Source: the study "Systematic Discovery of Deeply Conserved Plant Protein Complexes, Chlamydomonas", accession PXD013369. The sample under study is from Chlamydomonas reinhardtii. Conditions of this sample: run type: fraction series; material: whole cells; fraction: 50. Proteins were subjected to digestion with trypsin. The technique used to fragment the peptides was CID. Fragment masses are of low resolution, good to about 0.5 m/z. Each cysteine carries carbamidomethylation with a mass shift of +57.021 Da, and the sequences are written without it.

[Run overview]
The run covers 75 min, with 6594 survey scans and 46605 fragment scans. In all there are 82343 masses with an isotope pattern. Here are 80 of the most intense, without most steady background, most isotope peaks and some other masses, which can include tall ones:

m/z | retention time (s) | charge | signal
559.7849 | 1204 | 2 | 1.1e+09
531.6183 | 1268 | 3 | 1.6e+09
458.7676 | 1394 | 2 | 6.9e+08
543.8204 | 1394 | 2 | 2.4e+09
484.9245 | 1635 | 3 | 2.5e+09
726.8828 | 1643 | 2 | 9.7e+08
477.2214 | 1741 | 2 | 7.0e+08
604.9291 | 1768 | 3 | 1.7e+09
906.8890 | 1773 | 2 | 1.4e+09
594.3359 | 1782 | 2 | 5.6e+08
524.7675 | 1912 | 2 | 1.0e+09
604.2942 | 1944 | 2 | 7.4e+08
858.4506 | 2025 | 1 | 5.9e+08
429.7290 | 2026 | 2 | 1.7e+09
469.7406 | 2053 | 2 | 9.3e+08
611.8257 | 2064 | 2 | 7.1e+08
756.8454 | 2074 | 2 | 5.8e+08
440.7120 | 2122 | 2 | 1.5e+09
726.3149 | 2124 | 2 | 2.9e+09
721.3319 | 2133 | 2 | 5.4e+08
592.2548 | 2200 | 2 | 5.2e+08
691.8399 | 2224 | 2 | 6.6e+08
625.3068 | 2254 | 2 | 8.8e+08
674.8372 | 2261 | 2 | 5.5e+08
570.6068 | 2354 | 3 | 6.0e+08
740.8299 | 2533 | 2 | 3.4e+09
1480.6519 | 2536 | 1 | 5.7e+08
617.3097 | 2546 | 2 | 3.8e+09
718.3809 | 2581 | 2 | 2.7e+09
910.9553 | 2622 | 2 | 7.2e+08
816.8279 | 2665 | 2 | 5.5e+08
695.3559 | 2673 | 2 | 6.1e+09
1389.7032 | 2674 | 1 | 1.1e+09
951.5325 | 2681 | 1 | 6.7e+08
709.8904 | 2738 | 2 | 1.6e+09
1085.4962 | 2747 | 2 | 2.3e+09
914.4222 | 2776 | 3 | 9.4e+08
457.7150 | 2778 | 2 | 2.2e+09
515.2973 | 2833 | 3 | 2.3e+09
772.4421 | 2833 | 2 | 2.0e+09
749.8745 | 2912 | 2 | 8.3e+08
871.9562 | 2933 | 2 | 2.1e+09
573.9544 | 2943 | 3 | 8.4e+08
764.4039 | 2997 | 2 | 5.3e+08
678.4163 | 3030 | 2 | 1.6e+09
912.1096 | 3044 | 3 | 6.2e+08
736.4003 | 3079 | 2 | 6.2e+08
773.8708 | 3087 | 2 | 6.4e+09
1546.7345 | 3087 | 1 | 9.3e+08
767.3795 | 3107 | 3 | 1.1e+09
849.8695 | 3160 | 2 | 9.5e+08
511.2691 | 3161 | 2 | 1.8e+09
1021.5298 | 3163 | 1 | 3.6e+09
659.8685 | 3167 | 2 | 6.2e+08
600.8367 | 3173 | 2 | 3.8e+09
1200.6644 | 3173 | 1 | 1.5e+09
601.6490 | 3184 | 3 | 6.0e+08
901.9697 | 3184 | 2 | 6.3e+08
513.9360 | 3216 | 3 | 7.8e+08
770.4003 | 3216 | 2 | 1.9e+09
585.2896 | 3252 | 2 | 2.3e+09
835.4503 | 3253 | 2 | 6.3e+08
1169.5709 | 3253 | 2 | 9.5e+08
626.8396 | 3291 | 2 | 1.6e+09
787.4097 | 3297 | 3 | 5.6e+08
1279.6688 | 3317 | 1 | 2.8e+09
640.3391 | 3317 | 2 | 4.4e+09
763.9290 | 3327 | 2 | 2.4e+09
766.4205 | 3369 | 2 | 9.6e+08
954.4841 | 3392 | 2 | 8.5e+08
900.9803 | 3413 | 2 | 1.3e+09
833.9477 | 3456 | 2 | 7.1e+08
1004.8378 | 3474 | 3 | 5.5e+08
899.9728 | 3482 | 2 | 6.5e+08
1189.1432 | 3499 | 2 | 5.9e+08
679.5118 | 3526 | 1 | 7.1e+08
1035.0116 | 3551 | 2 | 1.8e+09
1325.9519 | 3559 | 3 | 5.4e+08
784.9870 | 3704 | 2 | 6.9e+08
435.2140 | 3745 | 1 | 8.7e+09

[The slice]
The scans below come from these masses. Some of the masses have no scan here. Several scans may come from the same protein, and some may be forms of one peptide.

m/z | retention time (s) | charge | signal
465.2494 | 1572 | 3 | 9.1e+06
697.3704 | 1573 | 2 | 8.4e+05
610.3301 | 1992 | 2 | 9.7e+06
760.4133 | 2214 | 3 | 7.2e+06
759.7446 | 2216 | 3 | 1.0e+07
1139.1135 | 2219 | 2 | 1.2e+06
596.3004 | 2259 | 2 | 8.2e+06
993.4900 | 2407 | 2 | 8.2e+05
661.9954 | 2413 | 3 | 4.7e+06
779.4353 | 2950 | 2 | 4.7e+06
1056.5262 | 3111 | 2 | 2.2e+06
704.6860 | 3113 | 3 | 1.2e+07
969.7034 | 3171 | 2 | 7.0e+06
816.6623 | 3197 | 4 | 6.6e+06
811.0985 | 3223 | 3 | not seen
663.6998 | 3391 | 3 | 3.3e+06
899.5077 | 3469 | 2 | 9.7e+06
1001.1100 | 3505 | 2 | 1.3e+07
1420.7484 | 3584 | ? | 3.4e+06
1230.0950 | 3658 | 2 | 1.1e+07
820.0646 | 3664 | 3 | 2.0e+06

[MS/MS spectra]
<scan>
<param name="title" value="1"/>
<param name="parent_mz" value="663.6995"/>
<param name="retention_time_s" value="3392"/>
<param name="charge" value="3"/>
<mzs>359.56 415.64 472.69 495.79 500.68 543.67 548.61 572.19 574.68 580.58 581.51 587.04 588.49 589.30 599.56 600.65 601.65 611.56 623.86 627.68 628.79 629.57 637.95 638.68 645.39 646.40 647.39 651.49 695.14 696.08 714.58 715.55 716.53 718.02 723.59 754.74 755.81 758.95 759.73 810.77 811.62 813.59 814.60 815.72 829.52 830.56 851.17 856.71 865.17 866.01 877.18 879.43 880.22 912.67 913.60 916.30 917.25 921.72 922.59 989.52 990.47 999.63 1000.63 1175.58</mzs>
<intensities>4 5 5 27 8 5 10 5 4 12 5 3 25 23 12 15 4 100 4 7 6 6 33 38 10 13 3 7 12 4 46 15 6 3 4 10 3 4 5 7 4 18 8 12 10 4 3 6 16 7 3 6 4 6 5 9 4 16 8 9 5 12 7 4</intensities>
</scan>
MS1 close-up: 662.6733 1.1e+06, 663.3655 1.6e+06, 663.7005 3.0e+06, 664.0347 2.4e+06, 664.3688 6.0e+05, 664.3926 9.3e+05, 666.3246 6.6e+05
Explained peaks:
ion	m/z
y(7)	714.58
b(10)++	637.95
b(9)++	588.49
y(8)	813.59
b(15)++	865.17
b(16)++	921.72
y(7) iso1	715.55
y(6)	600.65
b(14)++	815.72
b(11)++	695.14
y(10)++	580.58
y(9)	999.63
b(7)	829.52
b(8)	989.52
y(9)++	500.68
y(8) iso1	814.60
y(9) iso1	1000.63
b(8) iso1	990.47
y(6) iso1	601.65
b(12)++	723.59
b(7) iso1	830.56
b(9)	1175.58
ID: SLRPDFLCWVNGALVLK picked at isotope +1 99%
From: Protein kinase domain-containing protein (CHLRE_10g455000v5, A0A2K3DBF5)

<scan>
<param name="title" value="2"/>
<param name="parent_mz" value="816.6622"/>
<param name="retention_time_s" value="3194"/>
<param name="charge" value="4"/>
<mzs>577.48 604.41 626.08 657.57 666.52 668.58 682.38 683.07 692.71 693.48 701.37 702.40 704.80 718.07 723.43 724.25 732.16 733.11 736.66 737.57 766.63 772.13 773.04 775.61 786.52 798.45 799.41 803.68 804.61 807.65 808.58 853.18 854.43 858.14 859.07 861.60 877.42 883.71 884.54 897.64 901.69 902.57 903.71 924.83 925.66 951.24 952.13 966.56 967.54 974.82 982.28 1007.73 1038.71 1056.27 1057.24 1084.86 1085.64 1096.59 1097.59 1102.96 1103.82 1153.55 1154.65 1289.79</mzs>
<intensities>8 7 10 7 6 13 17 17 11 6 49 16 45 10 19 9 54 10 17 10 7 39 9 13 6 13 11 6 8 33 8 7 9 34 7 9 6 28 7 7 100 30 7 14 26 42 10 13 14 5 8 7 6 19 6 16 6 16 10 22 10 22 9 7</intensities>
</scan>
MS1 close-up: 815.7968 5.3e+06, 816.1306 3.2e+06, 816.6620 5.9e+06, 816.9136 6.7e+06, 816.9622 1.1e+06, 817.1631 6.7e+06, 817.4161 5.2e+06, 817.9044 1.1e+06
Explained peaks:
ion	m/z
y(19)++	901.69
b(13)++	732.16
y(22)+++	704.80
y(20)++	951.24
y(16)++	772.13
y(18)++	858.14
y(17)++	807.65
b(10)	1153.55
y(22)++	1056.27
b(12)++	682.38
y(15)++	736.66
b(9)	1096.59
y(23)++	1084.86
b(8)	967.54
b(14)++	775.61
b(11)++	626.08
b(9) iso1	1097.59
b(10) iso1	1154.65
b(16)++	861.60
b(7)	854.43
y(13)++	657.57
y(21)++	1007.73
ID: LFQQHAELEGPLVSTAASAAAASAEDLSSHVR 90%
From: Protein kinase domain-containing protein (CHLRE_10g455000v5, A0A2K3DBF5)

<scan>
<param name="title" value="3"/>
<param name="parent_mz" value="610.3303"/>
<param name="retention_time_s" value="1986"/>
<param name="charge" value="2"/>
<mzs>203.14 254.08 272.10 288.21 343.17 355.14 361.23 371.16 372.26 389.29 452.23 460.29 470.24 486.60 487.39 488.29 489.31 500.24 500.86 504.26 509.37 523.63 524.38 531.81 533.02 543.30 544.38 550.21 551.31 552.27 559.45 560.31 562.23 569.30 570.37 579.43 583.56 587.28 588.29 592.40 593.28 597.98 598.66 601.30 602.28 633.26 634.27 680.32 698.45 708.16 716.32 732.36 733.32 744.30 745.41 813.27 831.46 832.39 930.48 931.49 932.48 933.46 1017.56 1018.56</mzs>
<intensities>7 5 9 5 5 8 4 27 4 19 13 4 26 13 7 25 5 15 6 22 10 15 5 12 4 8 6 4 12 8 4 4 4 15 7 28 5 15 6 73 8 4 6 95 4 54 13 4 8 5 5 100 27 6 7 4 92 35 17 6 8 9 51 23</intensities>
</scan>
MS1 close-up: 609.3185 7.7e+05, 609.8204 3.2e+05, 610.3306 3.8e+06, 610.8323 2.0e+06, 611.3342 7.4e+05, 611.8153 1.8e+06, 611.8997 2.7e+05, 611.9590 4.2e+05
Explained peaks:
ion	m/z
y(6)	732.36
prec-H2O++	601.30
y(7)	831.46
y(5)	633.26
y(9)	1017.56
y(7) iso1	832.39
b(4)-H2O	371.16
y(6) iso1	733.32
b(5)-H2O	470.24
b(5)	488.29
y(9) iso1	1018.56
y(4)	504.26
y(3) or b(4)	389.29
y(8)	930.48
y(9)-H2O++	500.24
b(6)-H2O	569.30
b(6)	587.28
y(5) iso1	634.27
y(9)++	509.37
b(3)-H2O	272.10
b(9)	932.48
b(7)-H2O	698.45
b(2)	203.14
b(6)-H2O iso1	570.37
b(6) iso1	588.29
y(8) iso1	931.49
b(7)	716.32
b(5) iso1	489.31
y(2)	288.21
a(5)	460.29
a(4)	361.23
ID: TTSVVVEDTLR 99%
From: Protein kinase domain-containing protein (CHLRE_10g455000v5, A0A2K3DBF5)

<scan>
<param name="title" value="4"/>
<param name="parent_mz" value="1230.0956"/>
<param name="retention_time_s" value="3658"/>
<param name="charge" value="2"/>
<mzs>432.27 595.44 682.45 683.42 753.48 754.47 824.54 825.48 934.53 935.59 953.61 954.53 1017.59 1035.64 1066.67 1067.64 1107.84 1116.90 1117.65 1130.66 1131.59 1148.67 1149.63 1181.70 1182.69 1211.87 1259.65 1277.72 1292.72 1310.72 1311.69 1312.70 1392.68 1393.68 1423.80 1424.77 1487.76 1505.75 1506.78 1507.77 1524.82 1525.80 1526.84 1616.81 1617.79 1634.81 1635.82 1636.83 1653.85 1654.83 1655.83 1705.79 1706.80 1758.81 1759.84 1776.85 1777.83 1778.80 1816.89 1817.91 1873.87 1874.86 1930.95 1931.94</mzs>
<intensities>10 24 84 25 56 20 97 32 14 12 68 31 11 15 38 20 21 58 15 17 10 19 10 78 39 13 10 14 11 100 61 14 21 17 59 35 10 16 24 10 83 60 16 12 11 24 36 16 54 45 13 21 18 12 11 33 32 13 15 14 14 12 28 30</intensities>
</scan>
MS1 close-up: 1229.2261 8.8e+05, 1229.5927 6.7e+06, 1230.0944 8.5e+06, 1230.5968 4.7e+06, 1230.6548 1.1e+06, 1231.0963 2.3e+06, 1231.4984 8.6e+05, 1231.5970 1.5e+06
Explained peaks:
ion	m/z
y(12)	1310.72
y(8)	824.54
y(6)	682.45
y(14)	1524.82
y(11)	1181.70
y(9)	953.61
y(12) iso1	1311.69
y(14) iso1	1525.80
y(13)	1423.80
y(20)++	1116.90
y(7)	753.48
y(15)	1653.85
y(15) iso1	1654.83
y(11) iso1	1182.69
y(10)	1066.67
y(13) iso1	1424.77
b(16)	1776.85
y(8) iso1	825.48
b(16) iso1	1777.83
y(9) iso1	954.53
y(18) iso1	1931.94
y(18)	1930.95
y(6) iso1	683.42
b(14)	1634.81
y(14)-H2O	1506.78
y(5)	595.44
b(12)	1392.68
b(15)	1705.79
y(7) iso1	754.47
y(10) iso1	1067.64
b(10)	1148.67
b(15) iso1	1706.80
b(10)-H2O	1130.66
b(12) iso1	1393.68
b(13)	1505.75
y(16)	1816.89
b(9)	1035.64
y(16) iso1	1817.91
b(8)	934.53
y(17)	1873.87
b(11)	1277.72
y(17) iso1	1874.86
b(14)-H2O	1616.81
y(12)-H2O	1292.72
b(14)-H2O iso1	1617.79
b(9)-H2O	1017.59
b(11)-H2O	1259.65
b(10) iso1	1149.63
b(10)-H2O iso1	1131.59
b(13)-H2O	1487.76
y(4)	432.27
ID: LLWDGGYETLEDLEAASYSGLR picked at isotope +1 99%
From: Protein kinase domain-containing protein (CHLRE_10g455000v5, A0A2K3DBF5)

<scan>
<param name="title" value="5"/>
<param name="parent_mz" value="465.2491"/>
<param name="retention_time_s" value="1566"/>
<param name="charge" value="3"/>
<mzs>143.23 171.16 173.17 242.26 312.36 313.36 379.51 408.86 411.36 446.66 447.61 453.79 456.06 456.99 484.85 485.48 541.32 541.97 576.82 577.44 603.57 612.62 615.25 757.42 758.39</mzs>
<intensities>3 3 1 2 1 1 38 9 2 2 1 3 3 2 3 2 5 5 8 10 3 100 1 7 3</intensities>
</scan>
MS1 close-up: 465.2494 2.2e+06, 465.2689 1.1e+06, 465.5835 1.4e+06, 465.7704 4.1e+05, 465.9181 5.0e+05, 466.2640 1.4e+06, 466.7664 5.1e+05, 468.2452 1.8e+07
Explained peaks:
ion	m/z
y(11)++	612.62
y(11)+++	408.86
y(10)++	576.82
y(11)-H2O++	603.57
b(2)	171.16
y(8)++	484.85
a(2)	143.23
y(12)+++	446.66
b(3)	242.26
ID: GLAALHSEGFVHR 98%
From: a variant or close relative of Protein kinase domain-containing protein (CHLRE_10g455000v5, A0A2K3DBF5)

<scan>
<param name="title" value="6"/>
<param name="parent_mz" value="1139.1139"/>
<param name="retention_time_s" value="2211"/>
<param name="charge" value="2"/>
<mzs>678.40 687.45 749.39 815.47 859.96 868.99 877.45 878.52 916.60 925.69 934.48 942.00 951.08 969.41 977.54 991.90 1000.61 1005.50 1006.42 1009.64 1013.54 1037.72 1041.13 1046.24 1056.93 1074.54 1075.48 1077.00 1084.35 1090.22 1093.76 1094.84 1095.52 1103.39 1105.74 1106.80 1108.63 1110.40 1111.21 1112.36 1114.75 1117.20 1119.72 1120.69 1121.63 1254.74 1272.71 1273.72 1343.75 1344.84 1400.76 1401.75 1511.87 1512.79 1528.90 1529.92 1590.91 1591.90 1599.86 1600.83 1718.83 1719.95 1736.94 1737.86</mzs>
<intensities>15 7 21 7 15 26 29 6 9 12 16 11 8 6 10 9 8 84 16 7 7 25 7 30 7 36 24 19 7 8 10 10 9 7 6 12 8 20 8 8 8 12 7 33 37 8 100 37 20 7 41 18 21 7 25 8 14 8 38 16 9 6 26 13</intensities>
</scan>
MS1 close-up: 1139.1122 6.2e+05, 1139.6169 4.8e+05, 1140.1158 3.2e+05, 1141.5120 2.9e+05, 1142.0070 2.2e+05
Explained peaks:
ion	m/z
y(14)	1272.71
b(10)	1005.50
y(16)	1400.76
y(18)	1599.86
y(14) iso1	1273.72
y(12)	1074.54
y(22)++	1046.24
b(8)	877.45
y(19)++	868.99
y(19)	1736.94
y(17)	1528.90
y(12) iso1	1075.48
y(17)-NH3	1511.87
b(7)	749.39
y(15)	1343.75
y(16) iso1	1401.75
b(9)	934.48
y(18) iso1	1600.83
b(10) iso1	1006.42
b(6)	678.40
b(19)++ or y(19)-H2O++	859.96
b(17)	1590.91
y(19) iso1	1737.86
y(20)++	925.69
a(10)	977.54
b(19)	1718.83
y(10)	916.60
y(14)-H2O	1254.74
b(17) iso1	1591.90
y(17) iso1	1529.92
y(9)	815.47
y(15) iso1	1344.84
y(7)	687.45
b(22)++	1009.64
y(17)-NH3 iso1	1512.79
b(8) iso1	878.52
ID: ADQIIHAQGAPTGTTGAGATVVLK 99%
From: Protein kinase domain-containing protein (CHLRE_10g455000v5, A0A2K3DBF5)

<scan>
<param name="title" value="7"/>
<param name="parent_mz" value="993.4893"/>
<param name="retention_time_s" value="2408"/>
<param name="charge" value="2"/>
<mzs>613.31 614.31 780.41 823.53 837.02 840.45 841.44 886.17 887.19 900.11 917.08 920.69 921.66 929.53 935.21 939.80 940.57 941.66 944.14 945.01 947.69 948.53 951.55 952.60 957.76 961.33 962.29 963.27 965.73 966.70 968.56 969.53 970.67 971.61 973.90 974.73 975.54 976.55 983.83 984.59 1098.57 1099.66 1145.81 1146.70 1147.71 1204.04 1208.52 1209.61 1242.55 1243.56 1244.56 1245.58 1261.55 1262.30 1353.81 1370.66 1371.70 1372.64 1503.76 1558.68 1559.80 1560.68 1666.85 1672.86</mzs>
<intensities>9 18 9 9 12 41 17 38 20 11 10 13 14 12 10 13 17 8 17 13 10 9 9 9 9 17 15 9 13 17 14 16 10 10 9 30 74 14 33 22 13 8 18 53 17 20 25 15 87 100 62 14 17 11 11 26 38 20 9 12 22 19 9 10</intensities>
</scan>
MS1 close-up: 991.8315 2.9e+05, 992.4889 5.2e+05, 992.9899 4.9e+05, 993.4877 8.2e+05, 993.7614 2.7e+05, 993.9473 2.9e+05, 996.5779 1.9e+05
Explained peaks:
ion	m/z
y(11)	1242.55
y(16)++	886.17
b(13)	1371.70
prec-H2O++	983.83
y(12)	1370.66
b(13) iso1	1372.64
b(6)	614.31
b(10)	1098.57
y(14)	1558.68
y(5)	613.31
b(10) iso1	1099.66
ID: NVVLGMKPCVGSEMYTAK picked at isotope +2 45% / N[+0.9840]VVLGMKPCVGSEMYTAK picked at isotope +1 15%
From: Protein kinase domain-containing protein (CHLRE_10g455000v5, A0A2K3DBF5), if the peptide is right

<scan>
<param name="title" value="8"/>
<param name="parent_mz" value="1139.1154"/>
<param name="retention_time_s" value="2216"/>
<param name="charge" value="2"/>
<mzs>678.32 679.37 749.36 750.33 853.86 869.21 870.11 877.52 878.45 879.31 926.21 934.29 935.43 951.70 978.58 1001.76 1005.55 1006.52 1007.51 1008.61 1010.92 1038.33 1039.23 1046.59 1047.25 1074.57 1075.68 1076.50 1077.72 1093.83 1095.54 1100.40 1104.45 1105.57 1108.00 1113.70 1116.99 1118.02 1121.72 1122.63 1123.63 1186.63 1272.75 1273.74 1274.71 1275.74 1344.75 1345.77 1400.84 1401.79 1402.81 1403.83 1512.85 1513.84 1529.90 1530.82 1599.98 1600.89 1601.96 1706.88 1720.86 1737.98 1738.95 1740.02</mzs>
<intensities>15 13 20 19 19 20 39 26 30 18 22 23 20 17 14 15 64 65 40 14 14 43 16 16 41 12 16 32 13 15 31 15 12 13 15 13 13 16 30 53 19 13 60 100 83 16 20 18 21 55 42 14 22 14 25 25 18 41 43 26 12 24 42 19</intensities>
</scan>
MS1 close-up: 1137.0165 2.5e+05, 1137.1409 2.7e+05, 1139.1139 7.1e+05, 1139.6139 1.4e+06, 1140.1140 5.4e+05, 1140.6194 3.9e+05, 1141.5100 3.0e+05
The same precursor as scan 6 and at about the same time. The peaks in common include that scan's b(7), b(8), b(9), b(10), y(14), y(16), y(18) and y(19)++.
Explained peaks:
ion	m/z
b(10)	1005.55
y(14)	1272.75
b(8)	877.52
b(9)	934.29
y(16)	1400.84
b(7)	749.36
b(14)-NH3	1344.75
y(19)++	869.21
b(14)-NH3 iso1	1345.77
y(18)	1599.98
b(6)	678.32
b(12)-NH3	1186.63
y(12) or a(11)	1074.57
ID: ADQIIHAQGAPTGTTGAGATVVLK 90%
From: Protein kinase domain-containing protein (CHLRE_10g455000v5, A0A2K3DBF5)

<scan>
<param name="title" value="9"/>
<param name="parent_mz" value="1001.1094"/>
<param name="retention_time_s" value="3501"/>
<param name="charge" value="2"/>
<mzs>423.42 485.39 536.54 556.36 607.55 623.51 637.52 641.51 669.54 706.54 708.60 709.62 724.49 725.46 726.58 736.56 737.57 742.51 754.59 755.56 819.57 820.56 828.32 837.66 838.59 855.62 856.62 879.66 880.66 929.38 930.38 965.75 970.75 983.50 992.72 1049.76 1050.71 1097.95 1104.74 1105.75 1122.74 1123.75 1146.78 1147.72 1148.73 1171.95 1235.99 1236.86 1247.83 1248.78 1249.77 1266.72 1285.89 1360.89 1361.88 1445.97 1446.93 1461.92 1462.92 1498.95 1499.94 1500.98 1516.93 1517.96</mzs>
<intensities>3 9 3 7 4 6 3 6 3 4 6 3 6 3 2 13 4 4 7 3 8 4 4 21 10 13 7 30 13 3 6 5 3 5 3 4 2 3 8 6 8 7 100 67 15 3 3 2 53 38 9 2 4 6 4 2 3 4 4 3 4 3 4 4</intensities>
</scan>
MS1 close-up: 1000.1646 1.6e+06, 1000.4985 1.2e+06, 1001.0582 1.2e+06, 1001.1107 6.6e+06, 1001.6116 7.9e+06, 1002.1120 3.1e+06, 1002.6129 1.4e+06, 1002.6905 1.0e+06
Explained peaks:
ion	m/z
y(12)	1146.78
y(12) iso1	1147.72
y(13)	1247.83
y(13) iso1	1248.78
y(9)	879.66
b(8)-H2O	837.66
y(9) iso1	880.66
b(8)	855.62
b(7)-H2O	736.56
b(8)-H2O iso1	838.59
y(5)	485.39
b(11)	1122.74
b(11)-H2O	1104.74
b(8) iso1	856.62
y(6)	556.36
b(11) iso1	1123.75
b(7)	754.59
b(6)-H2O	623.51
y(14)	1360.89
b(11)-H2O iso1	1105.75
b(6)	641.51
y(14) iso1	1361.88
y(15) iso1	1462.92
y(15)	1461.92
y(11)	1049.76
b(15)	1516.93
b(15) iso1	1517.96
b(7) iso1	755.56
b(15)-H2O	1498.95
y(7)	669.54
y(11) iso1	1050.71
b(14)	1445.97
ID: LLLAETITPGLPLLAPAAAR 99%
From: Protein kinase domain-containing protein (CHLRE_10g455000v5, A0A2K3DBF5)

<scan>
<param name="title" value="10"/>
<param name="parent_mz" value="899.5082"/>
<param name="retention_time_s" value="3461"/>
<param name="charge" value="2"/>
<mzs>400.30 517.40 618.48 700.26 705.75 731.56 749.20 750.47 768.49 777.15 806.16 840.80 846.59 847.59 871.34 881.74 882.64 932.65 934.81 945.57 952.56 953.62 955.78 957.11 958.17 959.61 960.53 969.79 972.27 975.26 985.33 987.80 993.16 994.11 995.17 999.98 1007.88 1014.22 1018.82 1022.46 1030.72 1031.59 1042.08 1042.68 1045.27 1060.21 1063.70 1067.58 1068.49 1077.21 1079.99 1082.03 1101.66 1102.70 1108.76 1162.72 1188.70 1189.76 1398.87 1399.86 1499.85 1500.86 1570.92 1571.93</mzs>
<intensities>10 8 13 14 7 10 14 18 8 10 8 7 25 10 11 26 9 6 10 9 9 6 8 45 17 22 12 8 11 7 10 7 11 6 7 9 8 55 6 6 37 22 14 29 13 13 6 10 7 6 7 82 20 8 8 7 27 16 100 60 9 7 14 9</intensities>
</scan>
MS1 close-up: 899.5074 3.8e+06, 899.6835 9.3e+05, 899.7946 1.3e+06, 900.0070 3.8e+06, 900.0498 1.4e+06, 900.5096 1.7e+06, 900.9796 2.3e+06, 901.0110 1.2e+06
Explained peaks:
ion	m/z
y(14)	1398.87
y(14) iso1	1399.86
y(10)	1030.72
y(12)	1188.70
y(8)	846.59
y(9)	959.61
y(10) iso1	1031.59
y(11)	1101.66
b(8)-H2O	750.47
y(12) iso1	1189.76
y(16)	1570.92
y(14)++	700.26
y(6)	618.48
y(9) iso1	960.53
y(7)	731.56
y(16)-H2O++	777.15
b(4)	400.30
b(11)	1067.58
y(8) iso1	847.59
y(15)	1499.85
y(16) iso1	1571.93
b(10)	952.56
y(5)	517.40
y(11) iso1	1102.70
b(8)	768.49
b(12)-H2O	1162.72
b(11) iso1	1068.49
y(15) iso1	1500.86
b(10) iso1	953.62
ID: VQATPISAALDLTTALGR 99%
From: Protein kinase domain-containing protein (CHLRE_10g455000v5, A0A2K3DBF5)

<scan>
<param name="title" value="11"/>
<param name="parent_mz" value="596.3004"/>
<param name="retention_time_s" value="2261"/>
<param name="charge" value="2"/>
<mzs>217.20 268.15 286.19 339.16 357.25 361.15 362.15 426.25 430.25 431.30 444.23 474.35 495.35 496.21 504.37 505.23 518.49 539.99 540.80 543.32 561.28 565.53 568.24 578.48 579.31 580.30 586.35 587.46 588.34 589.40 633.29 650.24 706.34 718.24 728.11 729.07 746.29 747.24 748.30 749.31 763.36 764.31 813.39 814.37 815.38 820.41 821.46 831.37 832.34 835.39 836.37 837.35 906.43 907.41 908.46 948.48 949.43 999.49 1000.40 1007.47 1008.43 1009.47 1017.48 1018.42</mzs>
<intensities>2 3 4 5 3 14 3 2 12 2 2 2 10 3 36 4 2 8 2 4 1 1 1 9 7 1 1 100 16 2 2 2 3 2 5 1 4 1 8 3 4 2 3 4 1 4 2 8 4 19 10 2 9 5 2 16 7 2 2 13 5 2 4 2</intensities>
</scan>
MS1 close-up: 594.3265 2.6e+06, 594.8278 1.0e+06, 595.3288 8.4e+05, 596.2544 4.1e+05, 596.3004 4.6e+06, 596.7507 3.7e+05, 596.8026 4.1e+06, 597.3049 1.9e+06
Explained peaks:
ion	m/z
prec-H2O++	587.46
y(8)++	504.37
y(6)	835.39
y(4)	588.34
y(2)	361.15
y(8)	1007.47
y(8)-H2O++	495.35
y(6) iso1	836.37
y(7)	906.43
y(5)	748.30
b(8)	831.37
b(4)-H2O	339.16
y(8) iso1	1008.43
y(7) iso1	907.41
b(9)	1017.48
b(3)	286.19
b(8)-NH3	814.37
b(8) iso1	832.34
b(8)-H2O	813.39
y(5) iso1	749.31
y(2) iso1	362.15
b(3)-H2O	268.15
b(4)	357.25
y(3)	474.35
b(5)	444.23
b(9)-H2O	999.49
b(9) iso1	1018.42
y(4) iso1	589.40
b(8)-NH3 iso1	815.38
ID: ALTASCNIWR 99%
From: Protein kinase domain-containing protein (CHLRE_10g455000v5, A0A2K3DBF5)

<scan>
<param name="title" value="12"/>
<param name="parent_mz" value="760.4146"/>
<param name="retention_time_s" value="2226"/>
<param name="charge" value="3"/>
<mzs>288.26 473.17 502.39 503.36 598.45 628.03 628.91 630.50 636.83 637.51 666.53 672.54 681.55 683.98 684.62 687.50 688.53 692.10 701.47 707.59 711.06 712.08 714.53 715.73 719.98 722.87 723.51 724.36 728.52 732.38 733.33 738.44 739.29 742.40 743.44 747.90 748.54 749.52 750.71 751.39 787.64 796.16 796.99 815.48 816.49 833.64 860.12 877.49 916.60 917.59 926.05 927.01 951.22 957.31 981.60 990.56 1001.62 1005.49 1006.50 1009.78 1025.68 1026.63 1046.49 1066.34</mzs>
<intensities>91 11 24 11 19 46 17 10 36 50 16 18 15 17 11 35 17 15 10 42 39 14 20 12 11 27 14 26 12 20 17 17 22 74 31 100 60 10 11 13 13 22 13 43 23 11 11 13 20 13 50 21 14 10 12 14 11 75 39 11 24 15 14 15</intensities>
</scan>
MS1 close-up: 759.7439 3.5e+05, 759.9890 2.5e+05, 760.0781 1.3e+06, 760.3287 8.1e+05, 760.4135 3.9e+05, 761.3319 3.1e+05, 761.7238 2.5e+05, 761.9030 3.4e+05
Explained peaks:
ion	m/z
b(10)	1005.49
y(9)	815.48
b(10) iso1	1006.50
y(14)++	636.83
y(7)	687.50
y(9) iso1	816.49
b(17)++	796.16
y(10)	916.60
y(15)++ or b(14)-H2O++	672.54
y(7) iso1	688.53
b(23)++	1066.34
b(14)++	681.55
y(22)++	1046.49
b(8)	877.49
y(10) iso1	917.59
b(22)++	1009.78
b(19)++ or y(19)-H2O++	860.12
y(6)	630.50
ID: ADQIIHAQGAPTGTTGAGATVVLK picked at isotope +2 99%
From: Protein kinase domain-containing protein (CHLRE_10g455000v5, A0A2K3DBF5)

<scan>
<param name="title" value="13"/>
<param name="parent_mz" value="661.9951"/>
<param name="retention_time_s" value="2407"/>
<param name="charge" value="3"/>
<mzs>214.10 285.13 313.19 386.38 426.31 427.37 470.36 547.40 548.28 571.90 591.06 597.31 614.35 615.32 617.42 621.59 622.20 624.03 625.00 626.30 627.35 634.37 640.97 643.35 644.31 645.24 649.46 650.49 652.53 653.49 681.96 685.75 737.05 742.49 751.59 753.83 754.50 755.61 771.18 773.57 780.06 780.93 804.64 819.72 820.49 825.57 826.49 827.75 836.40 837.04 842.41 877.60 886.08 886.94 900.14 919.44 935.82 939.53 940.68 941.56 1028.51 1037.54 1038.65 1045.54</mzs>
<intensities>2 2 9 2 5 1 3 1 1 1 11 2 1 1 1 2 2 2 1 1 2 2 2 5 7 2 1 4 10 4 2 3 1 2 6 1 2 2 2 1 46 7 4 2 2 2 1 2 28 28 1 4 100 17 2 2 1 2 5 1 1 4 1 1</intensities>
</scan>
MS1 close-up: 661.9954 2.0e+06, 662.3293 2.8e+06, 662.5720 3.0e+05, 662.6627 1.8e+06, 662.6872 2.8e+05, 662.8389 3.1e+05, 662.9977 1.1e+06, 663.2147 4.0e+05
Explained peaks:
ion	m/z
y(16)++	886.08
y(14)++	780.06
y(15)++	836.40
y(16)+++	591.06
b(3)	313.19
y(13)++	751.59
b(4)	426.31
y(12)++	685.75
b(2)	214.10
b(4) iso1	427.37
ID: NVVLGMKPCVGSEMYTAK 99%
From: Protein kinase domain-containing protein (CHLRE_10g455000v5, A0A2K3DBF5)

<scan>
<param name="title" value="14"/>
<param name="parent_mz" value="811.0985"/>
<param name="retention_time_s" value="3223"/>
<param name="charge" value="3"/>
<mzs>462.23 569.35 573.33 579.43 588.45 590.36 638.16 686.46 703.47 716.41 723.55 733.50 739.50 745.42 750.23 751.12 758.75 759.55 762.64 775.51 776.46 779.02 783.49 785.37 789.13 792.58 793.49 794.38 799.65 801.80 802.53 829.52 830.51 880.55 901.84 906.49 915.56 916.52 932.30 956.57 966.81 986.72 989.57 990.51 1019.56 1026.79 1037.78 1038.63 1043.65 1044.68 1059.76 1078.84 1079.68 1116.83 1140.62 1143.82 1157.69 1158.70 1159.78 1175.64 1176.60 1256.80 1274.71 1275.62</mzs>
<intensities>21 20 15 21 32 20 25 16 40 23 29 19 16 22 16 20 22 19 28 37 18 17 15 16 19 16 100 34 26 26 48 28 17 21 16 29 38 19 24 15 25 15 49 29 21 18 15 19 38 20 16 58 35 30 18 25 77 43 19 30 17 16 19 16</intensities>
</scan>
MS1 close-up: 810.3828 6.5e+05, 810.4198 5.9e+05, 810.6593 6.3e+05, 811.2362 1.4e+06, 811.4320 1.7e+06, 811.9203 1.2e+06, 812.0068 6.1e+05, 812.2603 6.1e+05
Explained peaks:
ion	m/z
y(11)	1157.69
b(19)++	1078.84
b(8) or y(17)++	989.57
y(7)	802.53
y(11) iso1	1158.70
y(6)	703.47
y(10)	1043.65
y(8)	915.56
b(9)++	588.45
b(9)	1175.64
b(12)++	723.55
b(7)	829.52
b(10)++	638.16
y(16)++	932.30
b(6)	716.41
y(11)++	579.43
y(4)	462.23
y(10) iso1	1044.68
b(5)	569.35
y(5)	590.36
b(10)	1274.71
y(8) iso1	916.52
b(7) iso1	830.51
b(9) iso1	1176.60
y(12)	1256.80
b(10) iso1	1275.62
y(9)	986.72
y(5)-NH3	573.33
ID: SLRPDFLCWVNGALVLKGEEK 99%
From: Protein kinase domain-containing protein (CHLRE_10g455000v5, A0A2K3DBF5)

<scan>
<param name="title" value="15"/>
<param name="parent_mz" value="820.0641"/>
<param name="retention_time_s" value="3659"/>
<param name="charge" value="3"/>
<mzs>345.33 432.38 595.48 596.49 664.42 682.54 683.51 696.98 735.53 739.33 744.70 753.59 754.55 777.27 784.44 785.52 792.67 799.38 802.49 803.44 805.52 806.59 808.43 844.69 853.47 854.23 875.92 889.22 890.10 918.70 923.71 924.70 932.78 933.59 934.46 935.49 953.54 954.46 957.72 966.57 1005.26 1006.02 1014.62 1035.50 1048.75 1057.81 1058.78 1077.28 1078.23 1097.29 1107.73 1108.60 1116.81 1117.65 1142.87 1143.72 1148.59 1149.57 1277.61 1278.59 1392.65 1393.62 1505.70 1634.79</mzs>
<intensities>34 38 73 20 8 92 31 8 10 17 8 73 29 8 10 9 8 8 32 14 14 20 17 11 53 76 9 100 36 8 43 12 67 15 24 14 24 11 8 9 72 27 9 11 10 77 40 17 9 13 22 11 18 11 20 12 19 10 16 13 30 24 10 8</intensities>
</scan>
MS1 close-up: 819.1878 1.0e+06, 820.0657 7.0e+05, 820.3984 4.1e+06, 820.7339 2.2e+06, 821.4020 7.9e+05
Explained peaks:
ion	m/z
b(16)++	889.22
y(6)	682.54
b(19)++	1057.81
y(7) or b(13)++	753.59
y(5)	595.48
b(18)-H2O++	1005.26
b(17)++	932.78
b(15)++	853.47
b(17)-H2O++	923.71
y(4)	432.38
y(3)	345.33
y(6) iso1	683.51
b(12)	1392.65
b(12) iso1	1393.62
b(8)	934.46
y(9)	953.54
y(20)-H2O++	1107.73
y(5) iso1	596.49
y(8)-H2O	806.59
b(21)++	1142.87
b(10)	1148.59
y(20)++	1116.81
b(20)-H2O++	1077.28
b(11)	1277.61
b(8) iso1	935.49
b(7)	805.52
b(11) iso1	1278.59
y(9) iso1	954.46
b(9)	1035.50
b(15)-H2O++	844.69
y(7)-H2O	735.53
b(19)-H2O++ or y(10)-H2O	1048.75
b(10) iso1	1149.57
b(13)	1505.70
b(13)-H2O++	744.70
b(12)++	696.98
y(6)-H2O	664.42
a(7)	777.27
b(14)	1634.79
ID: LLWDGGYETLEDLEAASYSGLR 99%
From: Protein kinase domain-containing protein (CHLRE_10g455000v5, A0A2K3DBF5)

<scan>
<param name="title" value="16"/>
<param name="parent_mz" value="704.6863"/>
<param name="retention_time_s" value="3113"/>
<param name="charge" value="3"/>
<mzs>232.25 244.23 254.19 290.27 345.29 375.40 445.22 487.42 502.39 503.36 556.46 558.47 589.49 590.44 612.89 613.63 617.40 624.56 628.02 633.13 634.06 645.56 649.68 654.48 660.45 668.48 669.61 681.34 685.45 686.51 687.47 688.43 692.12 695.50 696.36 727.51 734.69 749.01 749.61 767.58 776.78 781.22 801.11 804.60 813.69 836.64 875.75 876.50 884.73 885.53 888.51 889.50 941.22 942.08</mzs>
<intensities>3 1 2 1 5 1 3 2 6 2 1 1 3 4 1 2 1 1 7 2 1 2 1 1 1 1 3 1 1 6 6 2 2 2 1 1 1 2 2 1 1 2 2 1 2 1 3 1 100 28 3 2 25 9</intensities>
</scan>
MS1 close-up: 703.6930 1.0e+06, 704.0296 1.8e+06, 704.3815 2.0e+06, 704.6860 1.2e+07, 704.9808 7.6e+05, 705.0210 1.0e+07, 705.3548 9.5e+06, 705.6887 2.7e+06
Explained peaks:
ion	m/z
y(16)++	884.73
y(17)++	941.22
y(17)+++	628.02
b(3)	345.29
y(8)	888.51
y(12)++	669.61
b(2)	232.25
y(16)-H2O++	875.75
y(4)	487.42
y(8) iso1	889.50
ID: ACLPAFDAHQLWGSAAQLR 99%
From: Protein kinase domain-containing protein (CHLRE_10g455000v5, A0A2K3DBF5)

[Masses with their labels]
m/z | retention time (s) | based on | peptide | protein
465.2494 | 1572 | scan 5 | GLAALHSEGFVHR | a variant or close relative of Protein kinase domain-containing protein (A0A2K3DBF5)
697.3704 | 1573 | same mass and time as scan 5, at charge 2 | GLAALHSEGFVHR | a variant or close relative of Protein kinase domain-containing protein (A0A2K3DBF5)
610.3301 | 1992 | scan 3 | TTSVVVEDTLR | Protein kinase domain-containing protein (A0A2K3DBF5)
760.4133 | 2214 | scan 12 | ADQIIHAQGAPTGTTGAGATVVLK picked at isotope +2 | Protein kinase domain-containing protein (A0A2K3DBF5)
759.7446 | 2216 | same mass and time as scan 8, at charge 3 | ADQIIHAQGAPTGTTGAGATVVLK | Protein kinase domain-containing protein (A0A2K3DBF5)
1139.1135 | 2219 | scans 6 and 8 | ADQIIHAQGAPTGTTGAGATVVLK | Protein kinase domain-containing protein (A0A2K3DBF5)
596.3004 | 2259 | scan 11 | ALTASCNIWR | Protein kinase domain-containing protein (A0A2K3DBF5)
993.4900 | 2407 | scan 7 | NVVLGMKPCVGSEMYTAK picked at isotope +2 (only a guess) | Protein kinase domain-containing protein (A0A2K3DBF5), if the peptide is right
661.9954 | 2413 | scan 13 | NVVLGMKPCVGSEMYTAK | Protein kinase domain-containing protein (A0A2K3DBF5)
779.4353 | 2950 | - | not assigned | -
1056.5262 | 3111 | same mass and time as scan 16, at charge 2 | ACLPAFDAHQLWGSAAQLR | Protein kinase domain-containing protein (A0A2K3DBF5)
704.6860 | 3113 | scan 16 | ACLPAFDAHQLWGSAAQLR | Protein kinase domain-containing protein (A0A2K3DBF5)
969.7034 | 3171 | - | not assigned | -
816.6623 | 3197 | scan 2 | LFQQHAELEGPLVSTAASAAAASAEDLSSHVR | Protein kinase domain-containing protein (A0A2K3DBF5)
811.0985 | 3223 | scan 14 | SLRPDFLCWVNGALVLKGEEK | Protein kinase domain-containing protein (A0A2K3DBF5)
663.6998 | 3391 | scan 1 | SLRPDFLCWVNGALVLK picked at isotope +1 | Protein kinase domain-containing protein (A0A2K3DBF5)
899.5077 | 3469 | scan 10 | VQATPISAALDLTTALGR | Protein kinase domain-containing protein (A0A2K3DBF5)
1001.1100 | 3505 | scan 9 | LLLAETITPGLPLLAPAAAR | Protein kinase domain-containing protein (A0A2K3DBF5)
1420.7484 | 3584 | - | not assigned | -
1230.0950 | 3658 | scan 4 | LLWDGGYETLEDLEAASYSGLR picked at isotope +1 | Protein kinase domain-containing protein (A0A2K3DBF5)
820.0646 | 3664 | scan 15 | LLWDGGYETLEDLEAASYSGLR | Protein kinase domain-containing protein (A0A2K3DBF5)

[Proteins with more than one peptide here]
- Scans 1, 2, 3, 4, 5, 6, 8, 9, 10, 11, 12, 13, 14, 15 and 16: 12 peptides of Protein kinase domain-containing protein (CHLRE_10g455000v5, A0A2K3DBF5) or of its close relatives. Scan 7 may belong here too.